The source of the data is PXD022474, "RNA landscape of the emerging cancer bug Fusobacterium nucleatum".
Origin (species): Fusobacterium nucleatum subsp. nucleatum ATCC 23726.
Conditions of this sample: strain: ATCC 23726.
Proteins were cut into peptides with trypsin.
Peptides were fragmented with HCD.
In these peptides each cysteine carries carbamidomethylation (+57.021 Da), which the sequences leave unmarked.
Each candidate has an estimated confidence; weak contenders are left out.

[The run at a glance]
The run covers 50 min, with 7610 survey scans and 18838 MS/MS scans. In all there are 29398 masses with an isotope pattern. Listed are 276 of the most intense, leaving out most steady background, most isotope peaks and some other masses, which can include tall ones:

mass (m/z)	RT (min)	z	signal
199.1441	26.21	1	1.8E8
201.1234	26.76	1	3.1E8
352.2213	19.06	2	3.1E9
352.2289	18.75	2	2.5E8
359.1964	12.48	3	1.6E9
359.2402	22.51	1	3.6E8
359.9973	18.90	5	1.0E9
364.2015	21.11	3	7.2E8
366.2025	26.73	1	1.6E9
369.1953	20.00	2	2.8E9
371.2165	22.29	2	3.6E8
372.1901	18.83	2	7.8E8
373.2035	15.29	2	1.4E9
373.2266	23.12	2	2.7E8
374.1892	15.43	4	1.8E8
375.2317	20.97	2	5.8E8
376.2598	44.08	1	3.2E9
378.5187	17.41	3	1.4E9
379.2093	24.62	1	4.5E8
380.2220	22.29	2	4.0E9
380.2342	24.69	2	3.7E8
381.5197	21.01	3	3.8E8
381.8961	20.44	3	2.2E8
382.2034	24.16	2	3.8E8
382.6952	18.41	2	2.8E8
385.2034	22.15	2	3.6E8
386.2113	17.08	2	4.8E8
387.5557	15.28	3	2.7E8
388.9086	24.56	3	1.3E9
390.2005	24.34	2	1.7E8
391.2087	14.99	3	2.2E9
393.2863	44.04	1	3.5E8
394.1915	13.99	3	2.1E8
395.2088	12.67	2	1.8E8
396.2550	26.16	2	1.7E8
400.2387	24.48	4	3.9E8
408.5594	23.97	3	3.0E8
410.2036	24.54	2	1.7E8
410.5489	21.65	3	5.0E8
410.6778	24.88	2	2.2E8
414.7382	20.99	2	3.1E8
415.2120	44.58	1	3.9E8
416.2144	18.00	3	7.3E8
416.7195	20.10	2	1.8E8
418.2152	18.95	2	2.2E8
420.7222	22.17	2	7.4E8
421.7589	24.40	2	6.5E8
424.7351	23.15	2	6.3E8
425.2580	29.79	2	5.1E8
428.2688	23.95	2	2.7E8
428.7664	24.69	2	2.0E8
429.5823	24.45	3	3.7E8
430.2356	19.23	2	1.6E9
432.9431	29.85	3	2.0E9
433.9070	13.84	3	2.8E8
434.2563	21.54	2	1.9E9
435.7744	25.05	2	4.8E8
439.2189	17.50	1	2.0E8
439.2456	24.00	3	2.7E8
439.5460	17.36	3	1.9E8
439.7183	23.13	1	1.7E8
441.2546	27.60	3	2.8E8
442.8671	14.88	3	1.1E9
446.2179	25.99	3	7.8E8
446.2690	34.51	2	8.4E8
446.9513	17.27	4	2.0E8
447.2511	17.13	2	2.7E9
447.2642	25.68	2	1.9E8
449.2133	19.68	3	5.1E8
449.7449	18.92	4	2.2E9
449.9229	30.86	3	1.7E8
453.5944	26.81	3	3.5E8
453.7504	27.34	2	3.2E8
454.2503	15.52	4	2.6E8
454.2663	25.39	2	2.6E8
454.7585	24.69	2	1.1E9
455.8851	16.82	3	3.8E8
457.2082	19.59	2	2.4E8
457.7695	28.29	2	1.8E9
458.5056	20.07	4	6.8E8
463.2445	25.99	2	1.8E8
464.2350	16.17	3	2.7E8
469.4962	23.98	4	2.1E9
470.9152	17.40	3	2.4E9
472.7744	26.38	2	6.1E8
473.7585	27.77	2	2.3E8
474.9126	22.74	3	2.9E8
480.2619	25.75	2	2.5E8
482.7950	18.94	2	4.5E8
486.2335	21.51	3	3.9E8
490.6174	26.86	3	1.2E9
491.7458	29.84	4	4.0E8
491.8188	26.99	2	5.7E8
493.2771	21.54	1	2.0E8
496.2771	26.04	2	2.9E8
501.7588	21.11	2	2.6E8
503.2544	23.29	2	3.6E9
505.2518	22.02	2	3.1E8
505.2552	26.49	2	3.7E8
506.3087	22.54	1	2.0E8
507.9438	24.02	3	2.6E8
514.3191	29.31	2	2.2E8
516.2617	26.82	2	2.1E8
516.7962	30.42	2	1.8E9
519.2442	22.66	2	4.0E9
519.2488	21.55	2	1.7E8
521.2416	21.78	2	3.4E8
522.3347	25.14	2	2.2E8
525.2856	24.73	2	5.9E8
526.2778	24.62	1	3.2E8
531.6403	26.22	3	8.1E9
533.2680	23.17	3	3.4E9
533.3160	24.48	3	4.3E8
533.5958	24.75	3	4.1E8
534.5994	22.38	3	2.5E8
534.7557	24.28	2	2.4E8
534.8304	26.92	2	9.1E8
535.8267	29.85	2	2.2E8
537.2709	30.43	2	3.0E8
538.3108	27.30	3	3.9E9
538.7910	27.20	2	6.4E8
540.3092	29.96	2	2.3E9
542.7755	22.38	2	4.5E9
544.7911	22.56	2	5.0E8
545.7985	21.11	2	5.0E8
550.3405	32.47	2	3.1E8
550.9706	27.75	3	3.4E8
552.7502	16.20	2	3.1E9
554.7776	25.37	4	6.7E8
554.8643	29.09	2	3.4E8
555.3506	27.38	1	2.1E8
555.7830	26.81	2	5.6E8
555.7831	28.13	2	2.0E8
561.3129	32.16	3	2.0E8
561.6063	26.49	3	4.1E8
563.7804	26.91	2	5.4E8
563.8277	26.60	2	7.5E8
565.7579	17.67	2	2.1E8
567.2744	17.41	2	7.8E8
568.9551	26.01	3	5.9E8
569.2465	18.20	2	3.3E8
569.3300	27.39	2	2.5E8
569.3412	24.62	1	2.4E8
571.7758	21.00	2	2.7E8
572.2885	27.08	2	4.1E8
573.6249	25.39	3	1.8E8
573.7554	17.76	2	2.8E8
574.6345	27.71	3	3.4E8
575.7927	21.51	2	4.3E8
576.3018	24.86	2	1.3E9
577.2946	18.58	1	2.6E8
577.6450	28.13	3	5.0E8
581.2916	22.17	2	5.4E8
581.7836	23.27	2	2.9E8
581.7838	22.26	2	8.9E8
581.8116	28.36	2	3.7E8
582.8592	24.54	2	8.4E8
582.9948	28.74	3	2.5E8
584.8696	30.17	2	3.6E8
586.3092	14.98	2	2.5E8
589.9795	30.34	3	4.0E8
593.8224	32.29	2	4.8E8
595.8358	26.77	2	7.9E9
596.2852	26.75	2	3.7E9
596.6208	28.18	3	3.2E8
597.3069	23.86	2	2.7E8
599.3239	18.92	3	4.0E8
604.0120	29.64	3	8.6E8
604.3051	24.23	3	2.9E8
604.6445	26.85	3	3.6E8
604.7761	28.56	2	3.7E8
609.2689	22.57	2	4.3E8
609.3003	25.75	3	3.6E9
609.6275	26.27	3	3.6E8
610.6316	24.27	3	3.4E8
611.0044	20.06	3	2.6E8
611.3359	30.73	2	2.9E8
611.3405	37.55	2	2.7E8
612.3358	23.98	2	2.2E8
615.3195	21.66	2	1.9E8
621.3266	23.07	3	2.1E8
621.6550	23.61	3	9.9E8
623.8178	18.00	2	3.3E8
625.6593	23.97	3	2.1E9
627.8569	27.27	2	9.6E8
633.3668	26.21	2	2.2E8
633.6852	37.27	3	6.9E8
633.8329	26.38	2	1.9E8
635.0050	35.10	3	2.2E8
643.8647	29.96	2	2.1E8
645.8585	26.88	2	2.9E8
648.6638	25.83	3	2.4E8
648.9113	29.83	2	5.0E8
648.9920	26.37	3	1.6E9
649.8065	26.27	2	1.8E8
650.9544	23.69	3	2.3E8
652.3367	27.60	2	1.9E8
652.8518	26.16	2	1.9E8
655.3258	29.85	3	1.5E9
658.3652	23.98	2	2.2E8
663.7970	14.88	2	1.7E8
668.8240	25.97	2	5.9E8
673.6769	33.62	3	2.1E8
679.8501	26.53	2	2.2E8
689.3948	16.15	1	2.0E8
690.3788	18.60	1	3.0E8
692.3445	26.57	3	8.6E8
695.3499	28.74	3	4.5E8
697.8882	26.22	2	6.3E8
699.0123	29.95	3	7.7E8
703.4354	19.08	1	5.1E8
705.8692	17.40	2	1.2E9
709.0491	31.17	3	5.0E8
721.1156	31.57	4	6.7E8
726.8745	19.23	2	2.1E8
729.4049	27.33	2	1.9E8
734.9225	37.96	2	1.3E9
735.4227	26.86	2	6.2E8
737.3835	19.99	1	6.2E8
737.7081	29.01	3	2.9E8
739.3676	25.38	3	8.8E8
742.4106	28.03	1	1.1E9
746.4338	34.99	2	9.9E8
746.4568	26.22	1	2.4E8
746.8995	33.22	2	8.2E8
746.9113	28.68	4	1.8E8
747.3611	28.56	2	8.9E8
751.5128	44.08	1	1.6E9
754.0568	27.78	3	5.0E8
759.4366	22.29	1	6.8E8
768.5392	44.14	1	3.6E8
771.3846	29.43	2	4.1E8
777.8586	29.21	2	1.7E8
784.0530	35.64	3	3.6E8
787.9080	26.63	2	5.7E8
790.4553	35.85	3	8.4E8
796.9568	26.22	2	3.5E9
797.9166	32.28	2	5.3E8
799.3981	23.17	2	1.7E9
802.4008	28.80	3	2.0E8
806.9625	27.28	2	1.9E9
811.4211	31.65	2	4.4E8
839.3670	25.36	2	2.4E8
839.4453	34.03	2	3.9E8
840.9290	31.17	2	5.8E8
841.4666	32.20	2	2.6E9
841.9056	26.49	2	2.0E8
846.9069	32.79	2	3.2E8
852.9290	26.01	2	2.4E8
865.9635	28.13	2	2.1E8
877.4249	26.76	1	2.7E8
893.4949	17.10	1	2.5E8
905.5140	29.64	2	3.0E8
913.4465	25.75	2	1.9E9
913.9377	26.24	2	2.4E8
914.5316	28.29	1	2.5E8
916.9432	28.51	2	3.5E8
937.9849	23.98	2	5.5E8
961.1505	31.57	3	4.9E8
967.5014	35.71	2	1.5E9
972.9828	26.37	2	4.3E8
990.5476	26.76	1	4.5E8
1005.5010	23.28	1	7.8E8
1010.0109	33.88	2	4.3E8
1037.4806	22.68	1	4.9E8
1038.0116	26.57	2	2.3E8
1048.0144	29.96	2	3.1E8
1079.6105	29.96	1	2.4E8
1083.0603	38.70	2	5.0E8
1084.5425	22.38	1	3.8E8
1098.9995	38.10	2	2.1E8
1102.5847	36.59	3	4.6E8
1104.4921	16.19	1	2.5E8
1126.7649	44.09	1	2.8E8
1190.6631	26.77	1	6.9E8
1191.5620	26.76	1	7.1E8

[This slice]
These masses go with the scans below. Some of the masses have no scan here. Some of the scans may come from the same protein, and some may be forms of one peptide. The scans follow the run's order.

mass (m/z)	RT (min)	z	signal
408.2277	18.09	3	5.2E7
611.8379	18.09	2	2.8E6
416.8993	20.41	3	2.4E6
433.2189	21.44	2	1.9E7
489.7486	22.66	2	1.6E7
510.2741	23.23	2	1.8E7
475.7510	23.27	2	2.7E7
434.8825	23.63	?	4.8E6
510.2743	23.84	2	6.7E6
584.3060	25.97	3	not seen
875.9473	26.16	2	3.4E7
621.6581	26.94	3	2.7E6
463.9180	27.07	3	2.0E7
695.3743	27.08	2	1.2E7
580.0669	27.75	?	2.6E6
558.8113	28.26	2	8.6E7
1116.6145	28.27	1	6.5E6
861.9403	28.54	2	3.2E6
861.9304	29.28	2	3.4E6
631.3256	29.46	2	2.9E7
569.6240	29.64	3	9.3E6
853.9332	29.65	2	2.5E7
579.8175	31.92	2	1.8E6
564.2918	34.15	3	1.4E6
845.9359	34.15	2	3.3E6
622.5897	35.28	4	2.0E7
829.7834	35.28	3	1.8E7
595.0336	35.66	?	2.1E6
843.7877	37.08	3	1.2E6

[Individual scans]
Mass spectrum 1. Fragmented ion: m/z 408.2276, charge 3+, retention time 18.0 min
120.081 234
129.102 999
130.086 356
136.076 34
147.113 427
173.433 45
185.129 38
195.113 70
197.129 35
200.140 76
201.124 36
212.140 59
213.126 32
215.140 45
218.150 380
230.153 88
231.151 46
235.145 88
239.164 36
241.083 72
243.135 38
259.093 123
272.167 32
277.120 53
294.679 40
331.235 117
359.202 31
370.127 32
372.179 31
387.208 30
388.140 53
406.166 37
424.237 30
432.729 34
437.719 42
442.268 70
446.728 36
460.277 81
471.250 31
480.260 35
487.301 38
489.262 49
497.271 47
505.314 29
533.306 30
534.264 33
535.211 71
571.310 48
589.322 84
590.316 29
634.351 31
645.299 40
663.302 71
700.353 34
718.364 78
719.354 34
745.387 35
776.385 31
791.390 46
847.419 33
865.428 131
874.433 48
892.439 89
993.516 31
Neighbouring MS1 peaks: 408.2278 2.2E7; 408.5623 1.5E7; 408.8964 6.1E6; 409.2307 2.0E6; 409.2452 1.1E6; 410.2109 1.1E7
Interpretation: TKKFEEEIAK (prob. 99%)
Peak identities: y1-H2O = 129.10; y1 = 147.11; y2 = 218.15; y1-NH3 = 130.09; immonium F = 120.08; y7 = 865.43; internal-EE = 259.09; y3 = 331.24; b7 = 892.44; b2 = 230.15; y5 = 589.32; y4 = 460.28; y6 = 718.36; y2-H2O = 200.14; internal-EE-H2O = 241.08; y4-H2O = 442.27; b2-H2O = 212.14; internal-FE = 277.12; b7-H2O = 874.43; y5-H2O = 571.31; y8 2+ = 497.27; internal-EI-CO = 215.14; b7-H2O 2+ = 437.72; internal-IA = 185.13; b4-H2O = 487.30; internal-EI = 243.14; b7 2+ = 446.73; y2-NH3 = 201.12; b6-H2O = 745.39; y6-H2O = 700.35; y7-H2O = 847.42; b2-NH3 = 213.13; y8 = 993.52; b5 = 634.35; internal-EEI = 372.18; internal-KKFE = 533.31; b4 = 505.31

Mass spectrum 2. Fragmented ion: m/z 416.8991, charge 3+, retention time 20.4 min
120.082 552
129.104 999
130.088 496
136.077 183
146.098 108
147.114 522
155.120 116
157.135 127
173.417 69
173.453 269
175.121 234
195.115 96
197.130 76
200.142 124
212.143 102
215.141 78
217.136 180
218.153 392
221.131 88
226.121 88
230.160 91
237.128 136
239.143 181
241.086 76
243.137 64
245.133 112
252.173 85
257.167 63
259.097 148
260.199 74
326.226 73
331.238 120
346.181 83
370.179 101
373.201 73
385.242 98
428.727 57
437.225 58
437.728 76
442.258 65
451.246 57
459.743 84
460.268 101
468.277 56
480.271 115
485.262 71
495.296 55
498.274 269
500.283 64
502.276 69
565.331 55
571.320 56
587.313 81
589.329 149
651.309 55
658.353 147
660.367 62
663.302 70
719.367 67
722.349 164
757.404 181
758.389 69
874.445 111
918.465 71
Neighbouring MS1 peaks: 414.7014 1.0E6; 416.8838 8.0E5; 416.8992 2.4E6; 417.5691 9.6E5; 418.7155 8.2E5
Compared with scan 1, the neutral mass is about 26.01 Da heavier. The peaks in common include that scan's y1, y2, y3 and y5. Shifted by that mass, divided by the ion's charge: scan 1's b7 to 918.47, b7 2+ to 459.74.
Interpretation: (+26)-TKKFEEEIAK (prob. 75%)
Peak identities: y1-H2O = 129.10; immonium F = 120.08; y1 = 147.11; y1-NH3 = 130.09; y2 = 218.15; b2-NH3 = 239.14; y5 = 589.33; y2-H2O = 200.14; y3 = 331.24; b7 2+ = 459.74; b7 = 918.47; b4-H2O 2+ = 257.17; y5-H2O = 571.32

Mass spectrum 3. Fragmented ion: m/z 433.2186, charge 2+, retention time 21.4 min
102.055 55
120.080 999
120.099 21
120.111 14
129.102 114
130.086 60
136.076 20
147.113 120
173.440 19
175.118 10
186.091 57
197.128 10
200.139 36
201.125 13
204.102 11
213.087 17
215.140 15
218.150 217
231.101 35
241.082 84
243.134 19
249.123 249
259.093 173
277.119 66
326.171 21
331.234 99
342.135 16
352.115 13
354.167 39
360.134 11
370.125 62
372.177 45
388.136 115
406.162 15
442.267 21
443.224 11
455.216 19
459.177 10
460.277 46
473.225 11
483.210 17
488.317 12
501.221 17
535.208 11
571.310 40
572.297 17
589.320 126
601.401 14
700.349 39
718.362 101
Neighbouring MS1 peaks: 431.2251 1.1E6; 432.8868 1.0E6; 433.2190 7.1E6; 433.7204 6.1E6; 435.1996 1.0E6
Compared with scan 1, this peptide measures about 357.24 Da lighter. Recurring here: scan 1's y1, y2, y3, y4, y5 and y6. Shifted by that mass: scan 1's b5 to 277.12 (b2 here), b7 to 535.21 (b4 here).
Interpretation: FEEEIAK (prob. 98%)
Peak identities: immonium F = 120.08; a2 = 249.12; y2 = 218.15; internal-EE = 259.09; y5 = 589.32; y1 = 147.11; internal-EEE = 388.14; y1-H2O = 129.10; y6 = 718.36; y3 = 331.23; internal-EE-H2O = 241.08; b2 = 277.12; internal-EEE-H2O = 370.13; y1-NH3 = 130.09; immonium E = 102.06; y4 = 460.28; internal-EEI = 372.18; y5-H2O = 571.31; internal-EEI-H2O = 354.17; y6-H2O = 700.35; y2-H2O = 200.14; y4-H2O = 442.27; internal-EI = 243.13; y5-NH3 = 572.30; internal-EEEI = 501.22; internal-EI-CO = 215.14; b3 = 406.16; y2-NH3 = 201.13; b4 = 535.21

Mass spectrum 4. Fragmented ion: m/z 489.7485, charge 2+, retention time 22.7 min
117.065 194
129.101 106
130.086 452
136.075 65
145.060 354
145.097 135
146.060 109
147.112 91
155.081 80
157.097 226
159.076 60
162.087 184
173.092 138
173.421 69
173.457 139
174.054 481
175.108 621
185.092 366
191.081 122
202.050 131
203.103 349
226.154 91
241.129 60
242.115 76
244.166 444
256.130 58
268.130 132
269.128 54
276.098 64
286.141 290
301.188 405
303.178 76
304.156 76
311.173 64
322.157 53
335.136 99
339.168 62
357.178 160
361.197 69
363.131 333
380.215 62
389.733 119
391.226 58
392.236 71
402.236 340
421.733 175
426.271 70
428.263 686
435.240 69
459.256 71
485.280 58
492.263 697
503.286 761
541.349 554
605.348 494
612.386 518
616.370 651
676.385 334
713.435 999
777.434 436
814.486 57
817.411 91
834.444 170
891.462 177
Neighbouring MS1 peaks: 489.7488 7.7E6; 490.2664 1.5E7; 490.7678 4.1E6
Interpretation: SGW(diox)ITTGPK (prob. 90%)
Peak identities: y5 = 503.29; y6 = 616.37; y1-NH3 = 130.09; y2 = 244.17; y3 = 301.19; b2 = 145.06; y4 = 402.24; b3 = 363.13; a2 = 117.07; y8 = 891.46; y7 = 834.44; internal-TTGP = 357.18; y1-H2O = 129.10; a3 = 335.14; y7-NH3 = 817.41; y2-H2O = 226.15; y1 = 147.11; internal-TGP = 256.13; y5-H2O = 485.28

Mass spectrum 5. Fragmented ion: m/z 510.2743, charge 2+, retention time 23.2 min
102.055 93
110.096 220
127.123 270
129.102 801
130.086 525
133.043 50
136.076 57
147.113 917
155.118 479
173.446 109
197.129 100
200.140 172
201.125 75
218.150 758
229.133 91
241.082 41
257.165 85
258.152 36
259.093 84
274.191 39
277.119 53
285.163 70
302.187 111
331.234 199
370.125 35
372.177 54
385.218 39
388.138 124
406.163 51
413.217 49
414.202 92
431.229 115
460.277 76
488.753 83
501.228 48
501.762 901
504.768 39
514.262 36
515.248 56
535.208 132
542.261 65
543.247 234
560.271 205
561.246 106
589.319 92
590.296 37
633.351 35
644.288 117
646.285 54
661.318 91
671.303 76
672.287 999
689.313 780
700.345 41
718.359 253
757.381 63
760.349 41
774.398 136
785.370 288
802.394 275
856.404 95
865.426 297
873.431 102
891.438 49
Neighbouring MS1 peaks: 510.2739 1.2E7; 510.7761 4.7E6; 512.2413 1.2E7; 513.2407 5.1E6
Compared with scan 3, the neutral mass is about 154.11 Da heavier. Shared peaks include that scan's y1, y2, y3, y4, y5 and y6. Shifted by that mass: scan 3's b2 to 431.23 (b3 here), b3 to 560.27 (b4 here), b4 to 689.31 (b5 here).
Interpretation: (+26)-KFEEEIAK (prob. 90%)
Peak identities: b5-NH3 = 672.29; y1 = 147.11; p-NH3 2+ = 501.76; y1-H2O = 129.10; b5 = 689.31; y2 = 218.15; y1-NH3 = 130.09; b1 = 155.12; y7 = 865.43; b6-NH3 = 785.37; b6 = 802.39; a1 = 127.12; y6 = 718.36; b4-NH3 = 543.25; b4 = 560.27; y3 = 331.23; y2-H2O = 200.14; a6 = 774.40; internal-FEEE = 535.21; b3 = 431.23; b2 = 302.19; b7 = 873.43; b7-NH3 = 856.40; immonium E = 102.06; y5 = 589.32; b3-NH3 = 414.20; a5 = 661.32; internal-EE = 259.09; y4 = 460.28; b5-H2O = 671.30; y2-NH3 = 201.13; b2-NH3 = 285.16; b4-H2O = 542.26; internal-EEI = 372.18; internal-FE = 277.12; internal-FEE = 406.16; b3-H2O = 413.22; internal-EE-H2O = 241.08; y6-H2O = 700.35; a2 = 274.19

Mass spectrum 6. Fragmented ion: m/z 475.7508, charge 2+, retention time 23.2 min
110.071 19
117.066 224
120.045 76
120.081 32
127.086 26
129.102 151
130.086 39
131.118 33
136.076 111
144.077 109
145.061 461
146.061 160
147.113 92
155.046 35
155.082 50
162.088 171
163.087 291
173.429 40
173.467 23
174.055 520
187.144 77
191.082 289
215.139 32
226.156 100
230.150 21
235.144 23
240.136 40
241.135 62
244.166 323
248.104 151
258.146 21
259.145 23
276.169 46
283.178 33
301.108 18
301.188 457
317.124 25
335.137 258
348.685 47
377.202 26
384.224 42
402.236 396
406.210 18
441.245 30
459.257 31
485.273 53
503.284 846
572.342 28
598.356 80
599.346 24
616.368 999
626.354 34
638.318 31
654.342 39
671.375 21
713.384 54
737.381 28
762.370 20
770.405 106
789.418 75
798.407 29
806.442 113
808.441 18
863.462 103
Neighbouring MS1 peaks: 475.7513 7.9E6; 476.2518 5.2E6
Against scan 4, this peptide measures about 28.00 Da lighter. The peaks in common include scan 4's b2, y1, y2, y3, y4, y5 and y6. Moved by the same mass: scan 4's b3 to 335.14, y7 to 806.44, y8 to 863.46.
Interpretation: SGW(kyn)ITTGPK (prob. 90%)
Peak identities: y6 = 616.37; y5 = 503.28; b2 = 145.06; y3 = 301.19; y4 = 402.24; y2 = 244.17; b3 = 335.14; a2 = 117.07; y1-H2O = 129.10; internal-GW(kyn) = 248.10; y7 = 806.44; y8 = 863.46; y2-H2O = 226.16; y1 = 147.11; y6-H2O = 598.36; internal-IT-CO = 187.14; y7-NH3 = 789.42; y5-H2O = 485.27; internal-GP = 155.08; y4-H2O = 384.22; y1-NH3 = 130.09; y3-H2O = 283.18; internal-IT = 215.14; internal-GP-CO = 127.09; b3-H2O = 317.12; y6-NH3 = 599.35

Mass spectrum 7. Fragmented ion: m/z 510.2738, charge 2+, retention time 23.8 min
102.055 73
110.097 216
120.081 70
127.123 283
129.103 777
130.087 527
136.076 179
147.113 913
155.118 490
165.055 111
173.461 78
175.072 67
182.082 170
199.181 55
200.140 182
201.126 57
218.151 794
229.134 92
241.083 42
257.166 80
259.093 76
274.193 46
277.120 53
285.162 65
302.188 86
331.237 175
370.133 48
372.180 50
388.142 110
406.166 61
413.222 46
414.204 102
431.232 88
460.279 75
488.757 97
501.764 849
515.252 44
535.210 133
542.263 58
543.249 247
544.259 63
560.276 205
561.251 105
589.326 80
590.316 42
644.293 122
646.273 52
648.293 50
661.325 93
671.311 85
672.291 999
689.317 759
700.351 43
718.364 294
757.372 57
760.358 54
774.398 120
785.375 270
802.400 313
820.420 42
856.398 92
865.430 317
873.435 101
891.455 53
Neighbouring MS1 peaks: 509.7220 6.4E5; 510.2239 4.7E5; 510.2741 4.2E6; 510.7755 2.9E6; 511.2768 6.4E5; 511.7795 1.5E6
Same precursor as scan 5. Recurring here: that scan's b7, y1, y2, y3, y4, y5, y6 and y7.
Interpretation: (+26)-KFEEEIAK (prob. 90%)
Peak identities: b5-NH3 = 672.29; y1 = 147.11; p-NH3 2+ = 501.76; y2 = 218.15; y1-H2O = 129.10; b5 = 689.32; y1-NH3 = 130.09; b1 = 155.12; y7 = 865.43; b6 = 802.40; y6 = 718.36; a1 = 127.12; b6-NH3 = 785.38; b4-NH3 = 543.25; b4 = 560.28; y2-H2O = 200.14; y3 = 331.24; internal-FEEE = 535.21; b3-NH3 = 414.20; b7 = 873.44; a5 = 661.33; b3 = 431.23; b2 = 302.19; b5-H2O = 671.31; y5 = 589.33; internal-EE = 259.09; y4 = 460.28; immonium E = 102.06; immonium F = 120.08; b2-NH3 = 285.16; b4-H2O = 542.26; y2-NH3 = 201.13; internal-FE = 277.12; internal-EEI = 372.18; a2 = 274.19; b3-H2O = 413.22; y6-H2O = 700.35; internal-EE-H2O = 241.08

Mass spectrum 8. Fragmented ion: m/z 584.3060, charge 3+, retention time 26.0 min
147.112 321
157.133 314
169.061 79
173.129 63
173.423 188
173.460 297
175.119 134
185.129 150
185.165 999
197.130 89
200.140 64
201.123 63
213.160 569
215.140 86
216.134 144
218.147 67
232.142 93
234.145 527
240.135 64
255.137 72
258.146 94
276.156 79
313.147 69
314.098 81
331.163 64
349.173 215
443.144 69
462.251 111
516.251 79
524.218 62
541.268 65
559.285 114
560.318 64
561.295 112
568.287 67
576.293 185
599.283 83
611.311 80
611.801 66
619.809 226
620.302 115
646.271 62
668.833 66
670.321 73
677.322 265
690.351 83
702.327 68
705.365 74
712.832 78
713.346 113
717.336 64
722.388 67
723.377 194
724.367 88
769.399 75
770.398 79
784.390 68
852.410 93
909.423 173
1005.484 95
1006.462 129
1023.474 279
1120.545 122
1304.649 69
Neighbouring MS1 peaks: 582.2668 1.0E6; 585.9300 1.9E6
Interpretation: IVLADSKNGEFNIDSK isolated at M+1 (prob. 99%)
Peak identities: a2 = 185.17; b2 = 213.16; y2 = 234.15; y1 = 147.11; internal-LA-CO = 157.13; y9 = 1023.47; y12 2+ = 677.32; y11 2+ = 619.81; y3 = 349.17; y6 = 723.38; y5 = 576.29; y8 = 909.42; internal-LA = 185.13; y2-H2O = 216.13; y9-NH3 = 1006.46; y4 = 462.25; y9-H2O = 1005.48; y7 = 852.41; y13 2+ = 712.83; y6-H2O = 705.37; y3-H2O = 331.16

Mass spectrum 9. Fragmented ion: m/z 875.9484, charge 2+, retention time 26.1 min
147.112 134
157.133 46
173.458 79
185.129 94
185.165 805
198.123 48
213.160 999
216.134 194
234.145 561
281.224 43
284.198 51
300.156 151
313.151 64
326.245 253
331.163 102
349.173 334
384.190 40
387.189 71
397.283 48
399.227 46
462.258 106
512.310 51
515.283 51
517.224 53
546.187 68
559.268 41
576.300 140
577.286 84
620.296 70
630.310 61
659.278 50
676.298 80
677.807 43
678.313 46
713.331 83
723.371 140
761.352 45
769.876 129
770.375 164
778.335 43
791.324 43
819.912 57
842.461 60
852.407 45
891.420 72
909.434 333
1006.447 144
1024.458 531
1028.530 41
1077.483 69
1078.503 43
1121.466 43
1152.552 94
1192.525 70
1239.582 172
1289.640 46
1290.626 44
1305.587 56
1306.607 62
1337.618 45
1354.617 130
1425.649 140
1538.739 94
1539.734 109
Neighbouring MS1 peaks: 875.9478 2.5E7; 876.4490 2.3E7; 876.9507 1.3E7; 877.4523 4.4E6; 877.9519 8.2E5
Interpretation: IVLADSKN(deam)GEFNIDSK (prob. 99%)
Peak identities: b2 = 213.16; a2 = 185.17; y2 = 234.15; y9 = 1024.46; y3 = 349.17; y8 = 909.43; b3 = 326.25; y2-H2O = 216.13; y11 = 1239.58; y14 2+ isotope = 770.38; internal-LAD = 300.16; y9-H2O = 1006.45; y13 = 1425.65; y5 = 576.30; y6 = 723.37; y1 = 147.11; y12 = 1354.62; y14 2+ = 769.88; y14 isotope = 1539.73; y4 = 462.26; y3-H2O = 331.16; y10 = 1152.55; internal-LA = 185.13; y14 = 1538.74; y13 2+ = 713.33; y8-H2O = 891.42; internal-LADS = 387.19; y11 2+ = 620.30; b8 = 842.46; b5 = 512.31; internal-VLA = 284.20; b4 = 397.28; internal-LA-CO = 157.13; y12 2+ isotope = 678.31; internal-VLAD = 399.23; b12 = 1289.64; y14-NH3 2+ = 761.35; y7 = 852.41; y12 2+ = 677.81; b10 = 1028.53; y5-NH3 = 559.27

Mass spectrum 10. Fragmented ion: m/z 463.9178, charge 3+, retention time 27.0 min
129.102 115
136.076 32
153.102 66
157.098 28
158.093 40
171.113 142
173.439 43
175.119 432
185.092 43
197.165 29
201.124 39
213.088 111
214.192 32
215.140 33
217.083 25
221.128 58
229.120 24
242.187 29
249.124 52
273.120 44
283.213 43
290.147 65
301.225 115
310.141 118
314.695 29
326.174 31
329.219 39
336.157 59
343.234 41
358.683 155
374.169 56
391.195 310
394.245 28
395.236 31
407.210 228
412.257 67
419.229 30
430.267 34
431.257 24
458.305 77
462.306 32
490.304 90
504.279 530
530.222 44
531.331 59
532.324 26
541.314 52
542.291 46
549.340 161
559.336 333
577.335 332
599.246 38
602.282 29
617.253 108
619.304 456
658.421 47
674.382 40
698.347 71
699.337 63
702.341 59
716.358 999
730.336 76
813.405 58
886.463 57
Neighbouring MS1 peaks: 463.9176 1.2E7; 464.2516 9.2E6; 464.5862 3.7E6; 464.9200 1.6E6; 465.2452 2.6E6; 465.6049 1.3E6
Interpretation: KITFSPPDITDR (prob. 99%)
Peak identities: y6 = 716.36; y4 = 504.28; y5 = 619.30; y1 = 175.12; b5 = 577.34; y3 = 391.20; y7 2+ = 407.21; a5 = 549.34; y6 2+ = 358.68; internal-PPD = 310.14; internal-PD = 213.09; b4 = 490.30; y6-H2O = 698.35; y2 = 290.15; y6-NH3 = 699.34; internal-TFS = 336.16; internal-TF-CO = 221.13; y7 = 813.41; b8 = 886.46; y3-NH3 = 374.17; internal-TF = 249.12; b10-NH3 2+ = 542.29; y2-NH3 = 273.12; internal-SP = 185.09; b3 = 343.23; b6 = 674.38; y1-NH3 = 158.09; internal-DI-CO = 201.12; internal-IT = 215.14; a4 = 462.31; a2 = 214.19; internal-PDI = 326.17; y5-NH3 = 602.28; b2 = 242.19; internal-SP-CO = 157.10; internal-TD = 217.08; internal-DI = 229.12
Probable second peptide in the scan: EREDSIVTGIIR [z=3] - y4 = 458.31; b4 = 530.22; b5 = 617.25; y6 = 658.42; b6 = 730.34

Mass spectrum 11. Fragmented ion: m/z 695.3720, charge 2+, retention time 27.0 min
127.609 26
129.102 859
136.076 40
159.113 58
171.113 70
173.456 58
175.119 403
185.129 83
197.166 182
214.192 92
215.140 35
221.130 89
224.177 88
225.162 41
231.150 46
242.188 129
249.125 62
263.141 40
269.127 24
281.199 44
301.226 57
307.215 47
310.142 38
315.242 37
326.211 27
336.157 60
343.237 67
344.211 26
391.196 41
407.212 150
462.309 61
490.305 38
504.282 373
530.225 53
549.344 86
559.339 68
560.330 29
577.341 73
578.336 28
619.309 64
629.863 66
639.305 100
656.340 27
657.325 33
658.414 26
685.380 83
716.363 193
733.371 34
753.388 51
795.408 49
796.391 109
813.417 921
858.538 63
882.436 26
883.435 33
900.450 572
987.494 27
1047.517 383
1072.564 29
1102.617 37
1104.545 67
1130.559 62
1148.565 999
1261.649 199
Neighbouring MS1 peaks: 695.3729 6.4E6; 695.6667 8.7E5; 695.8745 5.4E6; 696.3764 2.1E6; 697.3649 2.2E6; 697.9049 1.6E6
The same neutral mass as scan 10, in a different charge state and at about the same time. Shared peaks include that scan's b5, y1, y3, y4, y5, y6, y7 and y7 2+.
Interpretation: KITFSPPDITDR (prob. 99%)
Peak identities: y10 = 1148.57; y7 = 813.42; y8 = 900.45; y1 = 175.12; y9 = 1047.52; y4 = 504.28; y11 = 1261.65; y6 = 716.36; y7 2+ = 407.21; b2 = 242.19; y7-NH3 = 796.39; internal-PPDITD = 639.31; a2 = 214.19; internal-TF-CO = 221.13; b2-H2O = 224.18; a5 = 549.34; b5 = 577.34; b3 = 343.24; y5 = 619.31; internal-TF = 249.13; y10-H2O = 1130.56; a4 = 462.31; internal-TFS = 336.16; y7-H2O = 795.41; b2-NH3 = 225.16; y3 = 391.20; internal-PPD = 310.14; b4 = 490.31; a3 = 315.24; internal-IT = 215.14; b3-NH3 = 326.21; y8-H2O = 882.44

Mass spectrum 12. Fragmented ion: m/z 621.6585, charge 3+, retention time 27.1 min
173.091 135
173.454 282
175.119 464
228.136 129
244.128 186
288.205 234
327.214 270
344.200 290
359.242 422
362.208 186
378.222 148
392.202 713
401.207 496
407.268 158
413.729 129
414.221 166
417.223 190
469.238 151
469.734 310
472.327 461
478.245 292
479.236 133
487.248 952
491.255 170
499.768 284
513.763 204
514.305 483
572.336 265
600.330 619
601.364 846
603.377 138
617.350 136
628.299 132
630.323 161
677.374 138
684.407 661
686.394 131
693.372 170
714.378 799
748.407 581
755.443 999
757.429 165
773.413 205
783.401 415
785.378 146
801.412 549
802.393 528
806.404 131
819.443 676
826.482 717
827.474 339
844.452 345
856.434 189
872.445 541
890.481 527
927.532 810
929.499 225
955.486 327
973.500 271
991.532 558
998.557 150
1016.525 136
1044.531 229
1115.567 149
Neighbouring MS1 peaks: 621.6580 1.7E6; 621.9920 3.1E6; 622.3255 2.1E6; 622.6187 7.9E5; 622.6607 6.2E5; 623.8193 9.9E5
Interpretation: RAVCLNSATAAM(ox)ELALR (prob. 99%)
Peak identities: y7-CH4SO = 755.44; b4 = 487.25; y5 = 601.36; y9-CH4SO = 927.53; b6 = 714.38; y8-CH4SO = 826.48; b7-H2O 2+ = 392.20; y7 = 819.44; y6-CH4SO = 684.41; b5 = 600.33; y6 = 748.41; y9 = 991.53; b7 = 801.41; b8 = 872.45; y8 = 890.48; b7 2+ = 401.21; y1 = 175.12; y4 = 472.33; y3 = 359.24; b7-H2O = 783.40; a8 = 844.45; b9-H2O = 955.49; b9-H2O 2+ = 478.25; b9 = 973.50; b3 = 327.21; a5 = 572.34; y2 = 288.21; b10 = 1044.53; a7 = 773.41; b10-H2O 2+ = 513.76; b4 2+ = 244.13; b4-H2O = 469.24; b11 = 1115.57; internal-AT = 173.09; internal-LN = 228.14

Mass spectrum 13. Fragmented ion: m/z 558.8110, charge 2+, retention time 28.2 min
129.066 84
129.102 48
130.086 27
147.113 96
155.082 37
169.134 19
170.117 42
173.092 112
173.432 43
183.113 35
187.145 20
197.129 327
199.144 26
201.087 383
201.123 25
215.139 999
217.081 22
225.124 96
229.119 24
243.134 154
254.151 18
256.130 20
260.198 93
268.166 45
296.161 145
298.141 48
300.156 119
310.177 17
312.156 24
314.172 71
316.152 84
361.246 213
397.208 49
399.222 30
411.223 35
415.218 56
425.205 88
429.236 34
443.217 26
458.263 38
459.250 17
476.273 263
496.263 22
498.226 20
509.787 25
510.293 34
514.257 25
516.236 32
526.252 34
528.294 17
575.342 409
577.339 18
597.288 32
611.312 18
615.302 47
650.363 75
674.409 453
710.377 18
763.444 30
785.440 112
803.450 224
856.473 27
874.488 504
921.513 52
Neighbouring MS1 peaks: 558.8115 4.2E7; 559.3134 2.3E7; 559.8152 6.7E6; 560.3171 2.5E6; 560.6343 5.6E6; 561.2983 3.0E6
Interpretation: EIAEVVDTLK (prob. 99%)
Peak identities: a2 = 215.14; y8 = 874.49; y6 = 674.41; y5 = 575.34; internal-AE = 201.09; y4 = 476.27; y7 = 803.45; y3 = 361.25; b2 = 243.13; b3-H2O = 296.16; internal-AEV = 300.16; internal-AE-CO = 173.09; y7-H2O = 785.44; b2-H2O = 225.12; y1 = 147.11; y2 = 260.20; b4-H2O = 425.21; internal-VDT = 316.15; b3 = 314.17; a4 = 415.22; y1-H2O = 129.10; internal-VDT-H2O = 298.14; y4-H2O = 458.26; y8-NH3 2+ = 429.24; internal-AEVV = 399.22; y1-NH3 = 130.09; y8-H2O = 856.47; b4 = 443.22; internal-VV = 199.14; internal-EV-CO = 201.12; internal-EV = 229.12; internal-DT = 217.08; y4-NH3 = 459.25

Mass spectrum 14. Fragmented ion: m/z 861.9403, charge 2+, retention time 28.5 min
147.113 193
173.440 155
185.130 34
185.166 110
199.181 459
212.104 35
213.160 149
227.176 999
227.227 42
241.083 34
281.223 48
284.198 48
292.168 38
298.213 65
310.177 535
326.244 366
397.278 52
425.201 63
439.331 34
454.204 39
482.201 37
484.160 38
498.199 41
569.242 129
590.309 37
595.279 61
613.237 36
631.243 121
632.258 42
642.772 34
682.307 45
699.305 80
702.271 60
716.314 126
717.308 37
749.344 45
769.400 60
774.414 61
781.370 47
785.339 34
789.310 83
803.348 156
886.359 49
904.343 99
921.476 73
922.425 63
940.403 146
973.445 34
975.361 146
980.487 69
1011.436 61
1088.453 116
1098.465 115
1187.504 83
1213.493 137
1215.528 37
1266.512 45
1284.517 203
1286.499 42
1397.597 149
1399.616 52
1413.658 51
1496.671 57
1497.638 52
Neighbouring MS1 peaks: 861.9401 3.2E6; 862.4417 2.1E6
Interpretation: ILVLADSAHSFGSS(fo)YK (prob. 80%); alternatively ILVLADSAHSFGS(fo)SYK (prob. 5%)
Localization is not certain.
Peak identities under the best match: b2 = 227.18; y2 = 310.18; a2 = 199.18; b3 = 326.24; y12 = 1284.52; y1 = 147.11; y7 = 803.35; y13 = 1397.60; y8 = 940.40; y11 = 1213.49; y5 = 569.24; y6 = 716.31; y10 = 1098.47; y6-NH3 = 699.31; y3 = 425.20; y9 = 1011.44; y14 = 1496.67; internal-LVLA = 397.28; y12-H2O = 1266.51; y7-H2O = 785.34; y12 2+ = 642.77; b4 = 439.33

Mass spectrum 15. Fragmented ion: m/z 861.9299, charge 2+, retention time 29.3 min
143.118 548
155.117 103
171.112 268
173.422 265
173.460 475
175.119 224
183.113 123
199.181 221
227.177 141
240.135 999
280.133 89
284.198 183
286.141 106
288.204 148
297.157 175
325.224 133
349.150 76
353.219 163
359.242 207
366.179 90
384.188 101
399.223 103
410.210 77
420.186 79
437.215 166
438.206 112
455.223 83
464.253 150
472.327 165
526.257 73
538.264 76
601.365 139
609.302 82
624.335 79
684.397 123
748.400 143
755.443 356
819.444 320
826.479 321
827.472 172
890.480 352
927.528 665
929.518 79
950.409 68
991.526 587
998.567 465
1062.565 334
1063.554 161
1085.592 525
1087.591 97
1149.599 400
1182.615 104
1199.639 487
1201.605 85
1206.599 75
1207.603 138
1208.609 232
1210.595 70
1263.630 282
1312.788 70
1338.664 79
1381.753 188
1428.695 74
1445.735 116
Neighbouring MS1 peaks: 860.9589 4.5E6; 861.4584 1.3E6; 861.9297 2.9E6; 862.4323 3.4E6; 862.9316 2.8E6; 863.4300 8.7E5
Interpretation: SVCLNSATAAM(ox)ELALR (prob. 99%)
Peak identities: y9-CH4SO = 927.53; y9 = 991.53; y11-CH4SO = 1085.59; y12-CH4SO = 1199.64; y10-CH4SO = 998.57; y11 = 1149.60; y7-CH4SO = 755.44; y8 = 890.48; y10 = 1062.57; y8-CH4SO = 826.48; y7 = 819.44; y12 = 1263.63; y1 = 175.12; y3 = 359.24; y4 = 472.33; y2 = 288.20; y6 = 748.40; y5 = 601.37

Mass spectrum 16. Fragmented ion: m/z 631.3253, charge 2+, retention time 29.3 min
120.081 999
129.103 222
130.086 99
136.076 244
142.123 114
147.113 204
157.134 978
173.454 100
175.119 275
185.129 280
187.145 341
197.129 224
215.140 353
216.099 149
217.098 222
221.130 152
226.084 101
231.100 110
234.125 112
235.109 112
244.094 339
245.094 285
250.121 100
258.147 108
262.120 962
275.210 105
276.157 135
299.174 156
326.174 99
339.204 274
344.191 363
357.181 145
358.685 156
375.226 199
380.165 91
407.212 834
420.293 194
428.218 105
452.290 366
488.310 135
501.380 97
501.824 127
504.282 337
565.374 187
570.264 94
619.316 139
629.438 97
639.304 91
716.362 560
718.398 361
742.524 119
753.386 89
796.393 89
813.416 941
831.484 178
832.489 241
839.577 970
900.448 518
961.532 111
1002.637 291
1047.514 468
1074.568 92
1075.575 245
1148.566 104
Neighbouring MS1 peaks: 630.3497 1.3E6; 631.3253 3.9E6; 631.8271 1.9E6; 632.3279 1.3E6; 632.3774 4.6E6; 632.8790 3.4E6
Against scan 11, this peptide measures about 128.09 Da lighter. Shared peaks include scan 11's y1, y4, y6, y7, y7 2+, y8, y9 and y10. Shifted by that mass: that scan's b3 to 215.14 (b2 here).
Interpretation: ITFSPPDITDR (prob. 99%)
Peak identities: immonium F = 120.08; y7 = 813.42; y7 2+ = 407.21; y6 = 716.36; y8 = 900.45; y9 = 1047.51; b2 = 215.14; a2 = 187.15; y4 = 504.28; y1 = 175.12; b2-H2O = 197.13; y6 2+ = 358.69; y10 = 1148.57; internal-PDI = 326.17; internal-PPDITD = 639.30; y7-NH3 = 796.39
Probable second peptide in the scan: AINEITEIVEK [z=2] - y1 = 147.11; b2 = 185.13; y2 = 276.16; b3 = 299.17; y3 = 375.23; b4 = 428.22; y4 = 488.31; y7 = 831.48; y9 = 1074.57

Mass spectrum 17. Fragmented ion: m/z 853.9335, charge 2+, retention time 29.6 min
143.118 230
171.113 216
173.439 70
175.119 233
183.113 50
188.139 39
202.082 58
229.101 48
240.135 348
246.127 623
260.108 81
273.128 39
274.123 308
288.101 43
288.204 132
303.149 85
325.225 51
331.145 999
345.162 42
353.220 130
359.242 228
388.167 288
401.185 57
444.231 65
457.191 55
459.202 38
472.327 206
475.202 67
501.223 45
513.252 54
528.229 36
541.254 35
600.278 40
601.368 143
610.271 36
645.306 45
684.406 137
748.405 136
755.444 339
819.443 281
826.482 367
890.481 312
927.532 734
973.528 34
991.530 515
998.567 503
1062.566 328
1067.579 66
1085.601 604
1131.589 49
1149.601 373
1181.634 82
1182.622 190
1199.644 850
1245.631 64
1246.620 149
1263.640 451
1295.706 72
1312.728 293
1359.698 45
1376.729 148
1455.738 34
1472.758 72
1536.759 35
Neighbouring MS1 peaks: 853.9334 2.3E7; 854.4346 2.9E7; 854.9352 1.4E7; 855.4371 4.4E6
Against scan 12, this peptide measures about 156.10 Da lighter. The peaks in common include that scan's y2, y3, y4, y5, y6, y7, y8 and y9. Moved by the same mass: scan 12's b3 to 171.11 (b2 here), b4 to 331.15 (b3 here), b5 to 444.23 (b4 here), b7 to 645.31 (b6 here).
Interpretation: AVCLNSATAAM(ox)ELALR (prob. 99%)
Peak identities: b3 = 331.15; y12-CH4SO = 1199.64; y9-CH4SO = 927.53; internal-CL-CO = 246.13; y11-CH4SO = 1085.60; y9 = 991.53; y10-CH4SO = 998.57; y12 = 1263.64; y11 = 1149.60; y8-CH4SO = 826.48; y7-CH4SO = 755.44; y10 = 1062.57; y8 = 890.48; internal-CL = 274.12; y13-CH4SO = 1312.73; internal-CLN = 388.17; y7 = 819.44; y1 = 175.12; a2 = 143.12; y3 = 359.24; b2 = 171.11; y4 = 472.33; y12-NH3 = 1246.62; y13 = 1376.73; y5 = 601.37; y6-CH4SO = 684.41; y6 = 748.41; y2 = 288.20; a3 = 303.15; internal-VC = 260.11; y14-CH4SO = 1472.76; internal-CLNS = 475.20; b4 = 444.23; y12-H2O = 1245.63; internal-NS = 202.08; y11-H2O = 1131.59; y13-NH3 = 1359.70; b6 = 645.31; y14 = 1536.76; y9-H2O = 973.53

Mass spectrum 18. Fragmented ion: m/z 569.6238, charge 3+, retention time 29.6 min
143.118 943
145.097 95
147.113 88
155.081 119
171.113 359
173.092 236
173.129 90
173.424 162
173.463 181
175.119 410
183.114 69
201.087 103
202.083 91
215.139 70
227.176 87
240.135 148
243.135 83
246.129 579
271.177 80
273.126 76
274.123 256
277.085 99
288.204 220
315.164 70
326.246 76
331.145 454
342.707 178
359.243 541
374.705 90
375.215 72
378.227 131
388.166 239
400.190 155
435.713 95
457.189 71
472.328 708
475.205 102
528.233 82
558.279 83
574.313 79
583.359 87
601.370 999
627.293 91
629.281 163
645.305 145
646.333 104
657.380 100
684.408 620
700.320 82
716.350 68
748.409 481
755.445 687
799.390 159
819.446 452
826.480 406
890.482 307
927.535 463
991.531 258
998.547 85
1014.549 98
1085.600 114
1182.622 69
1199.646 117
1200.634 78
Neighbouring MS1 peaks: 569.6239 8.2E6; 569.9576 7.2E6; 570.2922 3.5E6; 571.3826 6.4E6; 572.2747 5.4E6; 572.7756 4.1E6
The same neutral mass as scan 17, in a different charge state and at about the same time. Recurring here: scan 17's y2, y3, y4, y5, y6, y7, y8 and y9.
Interpretation: AVCLNSATAAM(ox)ELALR (prob. 99%)
Peak identities: y5 = 601.37; a2 = 143.12; y4 = 472.33; y7-CH4SO = 755.45; y6-CH4SO = 684.41; internal-CL-CO = 246.13; y3 = 359.24; y6 = 748.41; y9-CH4SO = 927.54; b3 = 331.15; y7 = 819.45; y1 = 175.12; y8-CH4SO = 826.48; b2 = 171.11; y8 = 890.48; y9 = 991.53; internal-CL = 274.12; internal-CLN = 388.17; internal-AT = 173.09; y2 = 288.20; y6-CH4SO 2+ = 342.71; b8-H2O = 799.39; b6 = 645.31; internal-AT-H2O = 155.08; y12-CH4SO = 1199.65; y11-CH4SO = 1085.60; internal-M(ox)E = 277.09; internal-AT-CO = 145.10; b6-H2O = 627.29; internal-NS = 202.08; y6 2+ = 374.71; y5-H2O = 583.36; internal-EL = 243.14; b5 = 558.28; y2-NH3 = 271.18; internal-EL-CO = 215.14; b7 = 716.35

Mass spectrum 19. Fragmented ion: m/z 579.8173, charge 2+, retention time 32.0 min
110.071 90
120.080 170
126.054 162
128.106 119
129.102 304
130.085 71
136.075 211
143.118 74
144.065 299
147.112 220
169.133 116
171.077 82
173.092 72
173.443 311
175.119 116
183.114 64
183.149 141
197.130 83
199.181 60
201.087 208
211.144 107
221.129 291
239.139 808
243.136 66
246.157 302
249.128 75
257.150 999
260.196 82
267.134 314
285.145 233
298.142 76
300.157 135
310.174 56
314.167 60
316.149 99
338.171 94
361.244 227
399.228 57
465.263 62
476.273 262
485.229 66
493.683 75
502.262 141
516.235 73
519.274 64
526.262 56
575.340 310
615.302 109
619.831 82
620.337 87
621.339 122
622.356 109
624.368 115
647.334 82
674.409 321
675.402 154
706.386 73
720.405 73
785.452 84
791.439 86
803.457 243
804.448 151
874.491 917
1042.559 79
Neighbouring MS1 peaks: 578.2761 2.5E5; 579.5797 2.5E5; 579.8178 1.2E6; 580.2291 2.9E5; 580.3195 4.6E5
Against scan 13, this peptide measures about 42.01 Da heavier. Shared peaks include scan 13's y1, y2, y3, y4, y5, y6, y7 and y8. Moved by the same mass: scan 13's b2 to 285.15, b4 to 485.23.
Interpretation: (ac)-EIAEVVDTLK (prob. 75%)
Peak identities: a2 = 257.15; y8 = 874.49; y6 = 674.41; b2-H2O = 267.13; y5 = 575.34; y1-H2O = 129.10; a1 = 144.07; y4 = 476.27; y7 = 803.46; b2 = 285.15; y3 = 361.24; y1 = 147.11; internal-AE = 201.09; internal-AEV = 300.16; internal-VDT = 316.15; b3-H2O = 338.17; y7-H2O = 785.45; y2 = 260.20; internal-VDT-H2O = 298.14; internal-AE-CO = 173.09; y1-NH3 = 130.09; b4 = 485.23

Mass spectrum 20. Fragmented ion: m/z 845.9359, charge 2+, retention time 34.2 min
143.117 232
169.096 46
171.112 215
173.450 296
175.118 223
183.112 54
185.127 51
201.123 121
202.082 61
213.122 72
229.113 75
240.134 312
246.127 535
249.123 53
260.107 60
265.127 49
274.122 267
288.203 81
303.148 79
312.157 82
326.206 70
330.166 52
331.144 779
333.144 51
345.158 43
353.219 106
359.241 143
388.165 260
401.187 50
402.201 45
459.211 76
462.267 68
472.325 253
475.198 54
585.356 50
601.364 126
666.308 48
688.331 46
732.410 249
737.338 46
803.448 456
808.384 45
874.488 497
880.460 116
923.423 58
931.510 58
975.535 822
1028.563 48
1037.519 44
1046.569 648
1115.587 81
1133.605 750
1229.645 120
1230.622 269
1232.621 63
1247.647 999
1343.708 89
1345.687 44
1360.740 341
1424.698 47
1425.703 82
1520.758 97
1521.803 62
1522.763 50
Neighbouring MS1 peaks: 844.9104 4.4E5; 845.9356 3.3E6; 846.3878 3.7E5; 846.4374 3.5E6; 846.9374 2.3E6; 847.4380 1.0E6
Compared with scan 18, this peptide measures about 15.99 Da lighter. Recurring here: that scan's b2, b3, y1, y2, y3, y4 and y5. Shifted by that mass: that scan's y6 to 732.41, y7 to 803.45, y8 to 874.49, y9 to 975.54.
Interpretation: AVCLNSATAAMELALR (prob. 99%)
Peak identities: y12 = 1247.65; y9 = 975.54; b3 = 331.14; y11 = 1133.61; y10 = 1046.57; internal-CL-CO = 246.13; y8 = 874.49; y7 = 803.45; y13 = 1360.74; y12-NH3 = 1230.62; internal-CL = 274.12; internal-CLN = 388.17; y4 = 472.33; y6 = 732.41; a2 = 143.12; y1 = 175.12; b2 = 171.11; y3 = 359.24; y5 = 601.36; y12-H2O = 1229.65; y14 = 1520.76; y13-NH3 = 1343.71; y11-H2O = 1115.59; y2 = 288.20; a3 = 303.15; internal-NS = 202.08; internal-VC = 260.11; internal-CLNS = 475.20; internal-LA = 185.13; y10-H2O = 1028.56

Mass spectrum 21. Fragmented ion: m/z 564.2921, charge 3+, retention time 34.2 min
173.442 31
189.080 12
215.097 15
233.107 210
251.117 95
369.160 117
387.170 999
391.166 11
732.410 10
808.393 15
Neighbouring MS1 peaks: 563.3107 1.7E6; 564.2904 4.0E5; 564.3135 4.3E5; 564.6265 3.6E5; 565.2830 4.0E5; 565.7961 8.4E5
Interpretation: AVCLNSATAAMELALR (prob. 60%)
Peak identities: y6 = 732.41

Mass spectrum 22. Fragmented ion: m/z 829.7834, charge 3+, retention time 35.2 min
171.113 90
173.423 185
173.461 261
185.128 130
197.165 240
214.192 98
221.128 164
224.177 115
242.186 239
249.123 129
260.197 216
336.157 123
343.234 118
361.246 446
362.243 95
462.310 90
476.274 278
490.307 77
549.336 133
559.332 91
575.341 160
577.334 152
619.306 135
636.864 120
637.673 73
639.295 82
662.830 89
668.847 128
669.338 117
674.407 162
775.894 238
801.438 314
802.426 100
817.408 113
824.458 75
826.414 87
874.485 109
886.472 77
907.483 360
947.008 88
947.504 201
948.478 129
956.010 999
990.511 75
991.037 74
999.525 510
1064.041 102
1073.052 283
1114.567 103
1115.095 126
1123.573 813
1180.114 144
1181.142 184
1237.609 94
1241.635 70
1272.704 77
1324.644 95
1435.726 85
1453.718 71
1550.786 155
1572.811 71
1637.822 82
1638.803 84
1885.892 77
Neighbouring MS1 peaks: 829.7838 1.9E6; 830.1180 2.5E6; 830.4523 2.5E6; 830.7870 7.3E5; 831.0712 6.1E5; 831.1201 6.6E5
Against scan 10, this peptide measures about 1097.60 Da heavier. The peaks in common include scan 10's b2, b3, b4, b5 and b8. Shifted by that mass, divided by the ion's charge: scan 10's y1 to 1272.70 (y11 here), y7 2+ to 956.01 (y17 2+ here).
Interpretation: KITFSPPDITDREIAEVVDTLK (prob. 99%)
Peak identities: y17 2+ = 956.01; y20 2+ = 1123.57; y18 2+ = 999.53; y3 = 361.25; b16 2+ = 907.48; y14 2+ = 801.44; y19 2+ = 1073.05; y4 = 476.27; b2 = 242.19; y2 = 260.20; y17-NH3 2+ = 947.50; internal-TF-CO = 221.13; y6 = 674.41; y5 = 575.34; b5 = 577.33; y21 2+ = 1180.11; internal-IA = 185.13; internal-TF = 249.12; b17-NH3 2+ = 948.48; internal-TFS = 336.16; y11 2+ = 636.86; b3 = 343.23; b2-H2O = 224.18; y8 = 874.49; b20 2+ = 1114.57; b19 2+ = 1064.04; a2 = 214.19; b5-H2O = 559.33; a4 = 462.31; y17-H2O 2+ = 947.01; internal-PPDITD = 639.30; b8 = 886.47; y11 = 1272.70; b4 = 490.31; y18-H2O 2+ = 990.51

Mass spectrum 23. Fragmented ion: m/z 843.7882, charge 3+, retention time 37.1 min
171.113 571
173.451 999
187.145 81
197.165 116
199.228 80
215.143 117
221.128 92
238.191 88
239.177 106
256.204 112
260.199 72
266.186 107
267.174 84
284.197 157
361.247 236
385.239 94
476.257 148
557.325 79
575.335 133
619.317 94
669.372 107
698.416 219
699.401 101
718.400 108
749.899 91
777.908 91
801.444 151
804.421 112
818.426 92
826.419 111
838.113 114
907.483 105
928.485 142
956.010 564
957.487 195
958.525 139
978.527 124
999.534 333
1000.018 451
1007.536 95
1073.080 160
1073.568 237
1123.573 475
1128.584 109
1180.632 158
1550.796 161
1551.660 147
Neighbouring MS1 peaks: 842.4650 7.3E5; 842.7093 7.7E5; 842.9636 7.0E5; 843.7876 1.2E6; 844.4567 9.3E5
Interpretation: (ac)-KITFSPPDITDREIAEVVDTLK (prob. 40%)
Peak identities: b1 = 171.11; y17 2+ = 956.01; y20 2+ = 1123.57; y18 2+ = 999.53; y3 = 361.25; b2 = 284.20; y14 2+ = 801.44; b8 = 928.49; y5 = 575.34; p-NH3 3+ = 838.11; a2 = 256.20; b2-H2O = 266.19; y16 2+ = 907.48; b3 = 385.24; b2-NH3 = 267.17; y5-H2O = 557.33; y2 = 260.20

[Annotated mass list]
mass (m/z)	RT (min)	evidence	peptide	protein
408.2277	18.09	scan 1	TKKFEEEIAK	DegT/DnrJ/EryC1/StrS aminotransferase family protein (D5RFH3)
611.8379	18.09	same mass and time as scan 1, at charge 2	TKKFEEEIAK	DegT/DnrJ/EryC1/StrS aminotransferase family protein (D5RFH3)
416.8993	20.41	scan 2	(+26)-TKKFEEEIAK (uncertain)	DegT/DnrJ/EryC1/StrS aminotransferase family protein (D5RFH3), if the peptide is right
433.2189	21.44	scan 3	FEEEIAK	DegT/DnrJ/EryC1/StrS aminotransferase family protein (D5RFH3)
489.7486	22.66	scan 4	SGW(diox)ITTGPK	DegT/DnrJ/EryC1/StrS aminotransferase family protein (D5RFH3)
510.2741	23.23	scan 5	(+26)-KFEEEIAK	DegT/DnrJ/EryC1/StrS aminotransferase family protein (D5RFH3)
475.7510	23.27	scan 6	SGW(kyn)ITTGPK	DegT/DnrJ/EryC1/StrS aminotransferase family protein (D5RFH3)
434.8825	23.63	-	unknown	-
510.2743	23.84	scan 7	(+26)-KFEEEIAK	DegT/DnrJ/EryC1/StrS aminotransferase family protein (D5RFH3)
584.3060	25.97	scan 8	IVLADSKNGEFNIDSK isolated at M+1	DegT/DnrJ/EryC1/StrS aminotransferase family protein (D5RFH3)
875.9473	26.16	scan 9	IVLADSKN(deam)GEFNIDSK	DegT/DnrJ/EryC1/StrS aminotransferase family protein (D5RFH3)
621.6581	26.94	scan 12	RAVCLNSATAAM(ox)ELALR	DegT/DnrJ/EryC1/StrS aminotransferase family protein (D5RFH3)
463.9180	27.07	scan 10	KITFSPPDITDR	DegT/DnrJ/EryC1/StrS aminotransferase family protein (D5RFH3)
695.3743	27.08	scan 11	KITFSPPDITDR	DegT/DnrJ/EryC1/StrS aminotransferase family protein (D5RFH3)
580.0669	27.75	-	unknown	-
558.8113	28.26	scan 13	EIAEVVDTLK	DegT/DnrJ/EryC1/StrS aminotransferase family protein (D5RFH3)
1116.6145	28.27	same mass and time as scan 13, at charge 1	EIAEVVDTLK	DegT/DnrJ/EryC1/StrS aminotransferase family protein (D5RFH3)
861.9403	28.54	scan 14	ILVLADSAHSFGSS(fo)YK (site uncertain)	a variant or close relative of DegT/DnrJ/EryC1/StrS aminotransferase family protein (D5RFH3)
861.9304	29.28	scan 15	SVCLNSATAAM(ox)ELALR	a variant or close relative of DegT/DnrJ/EryC1/StrS aminotransferase family protein (D5RFH3)
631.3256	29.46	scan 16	ITFSPPDITDR	DegT/DnrJ/EryC1/StrS aminotransferase family protein (D5RFH3)
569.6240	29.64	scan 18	AVCLNSATAAM(ox)ELALR	DegT/DnrJ/EryC1/StrS aminotransferase family protein (D5RFH3)
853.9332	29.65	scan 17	AVCLNSATAAM(ox)ELALR	DegT/DnrJ/EryC1/StrS aminotransferase family protein (D5RFH3)
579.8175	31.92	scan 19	(ac)-EIAEVVDTLK (uncertain)	DegT/DnrJ/EryC1/StrS aminotransferase family protein (D5RFH3), if the peptide is right
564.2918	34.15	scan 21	AVCLNSATAAMELALR (uncertain)	DegT/DnrJ/EryC1/StrS aminotransferase family protein (D5RFH3), if the peptide is right
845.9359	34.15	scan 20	AVCLNSATAAMELALR	DegT/DnrJ/EryC1/StrS aminotransferase family protein (D5RFH3)
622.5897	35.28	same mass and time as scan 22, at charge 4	KITFSPPDITDREIAEVVDTLK	DegT/DnrJ/EryC1/StrS aminotransferase family protein (D5RFH3)
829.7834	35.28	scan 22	KITFSPPDITDREIAEVVDTLK	DegT/DnrJ/EryC1/StrS aminotransferase family protein (D5RFH3)
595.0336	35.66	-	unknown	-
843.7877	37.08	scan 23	(ac)-KITFSPPDITDREIAEVVDTLK (only a guess)	DegT/DnrJ/EryC1/StrS aminotransferase family protein (D5RFH3), if the peptide is right

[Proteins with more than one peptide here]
- Scans 1, 3, 4, 5, 6, 7, 8, 9, 10, 11, 12, 13, 14, 15, 16, 17, 18, 20 and 22: 13 peptides of DegT/DnrJ/EryC1/StrS aminotransferase family protein (HMPREF0397_1958, D5RFH3) or of its close relatives. Scans 2, 19, 21 and 23 may belong here too.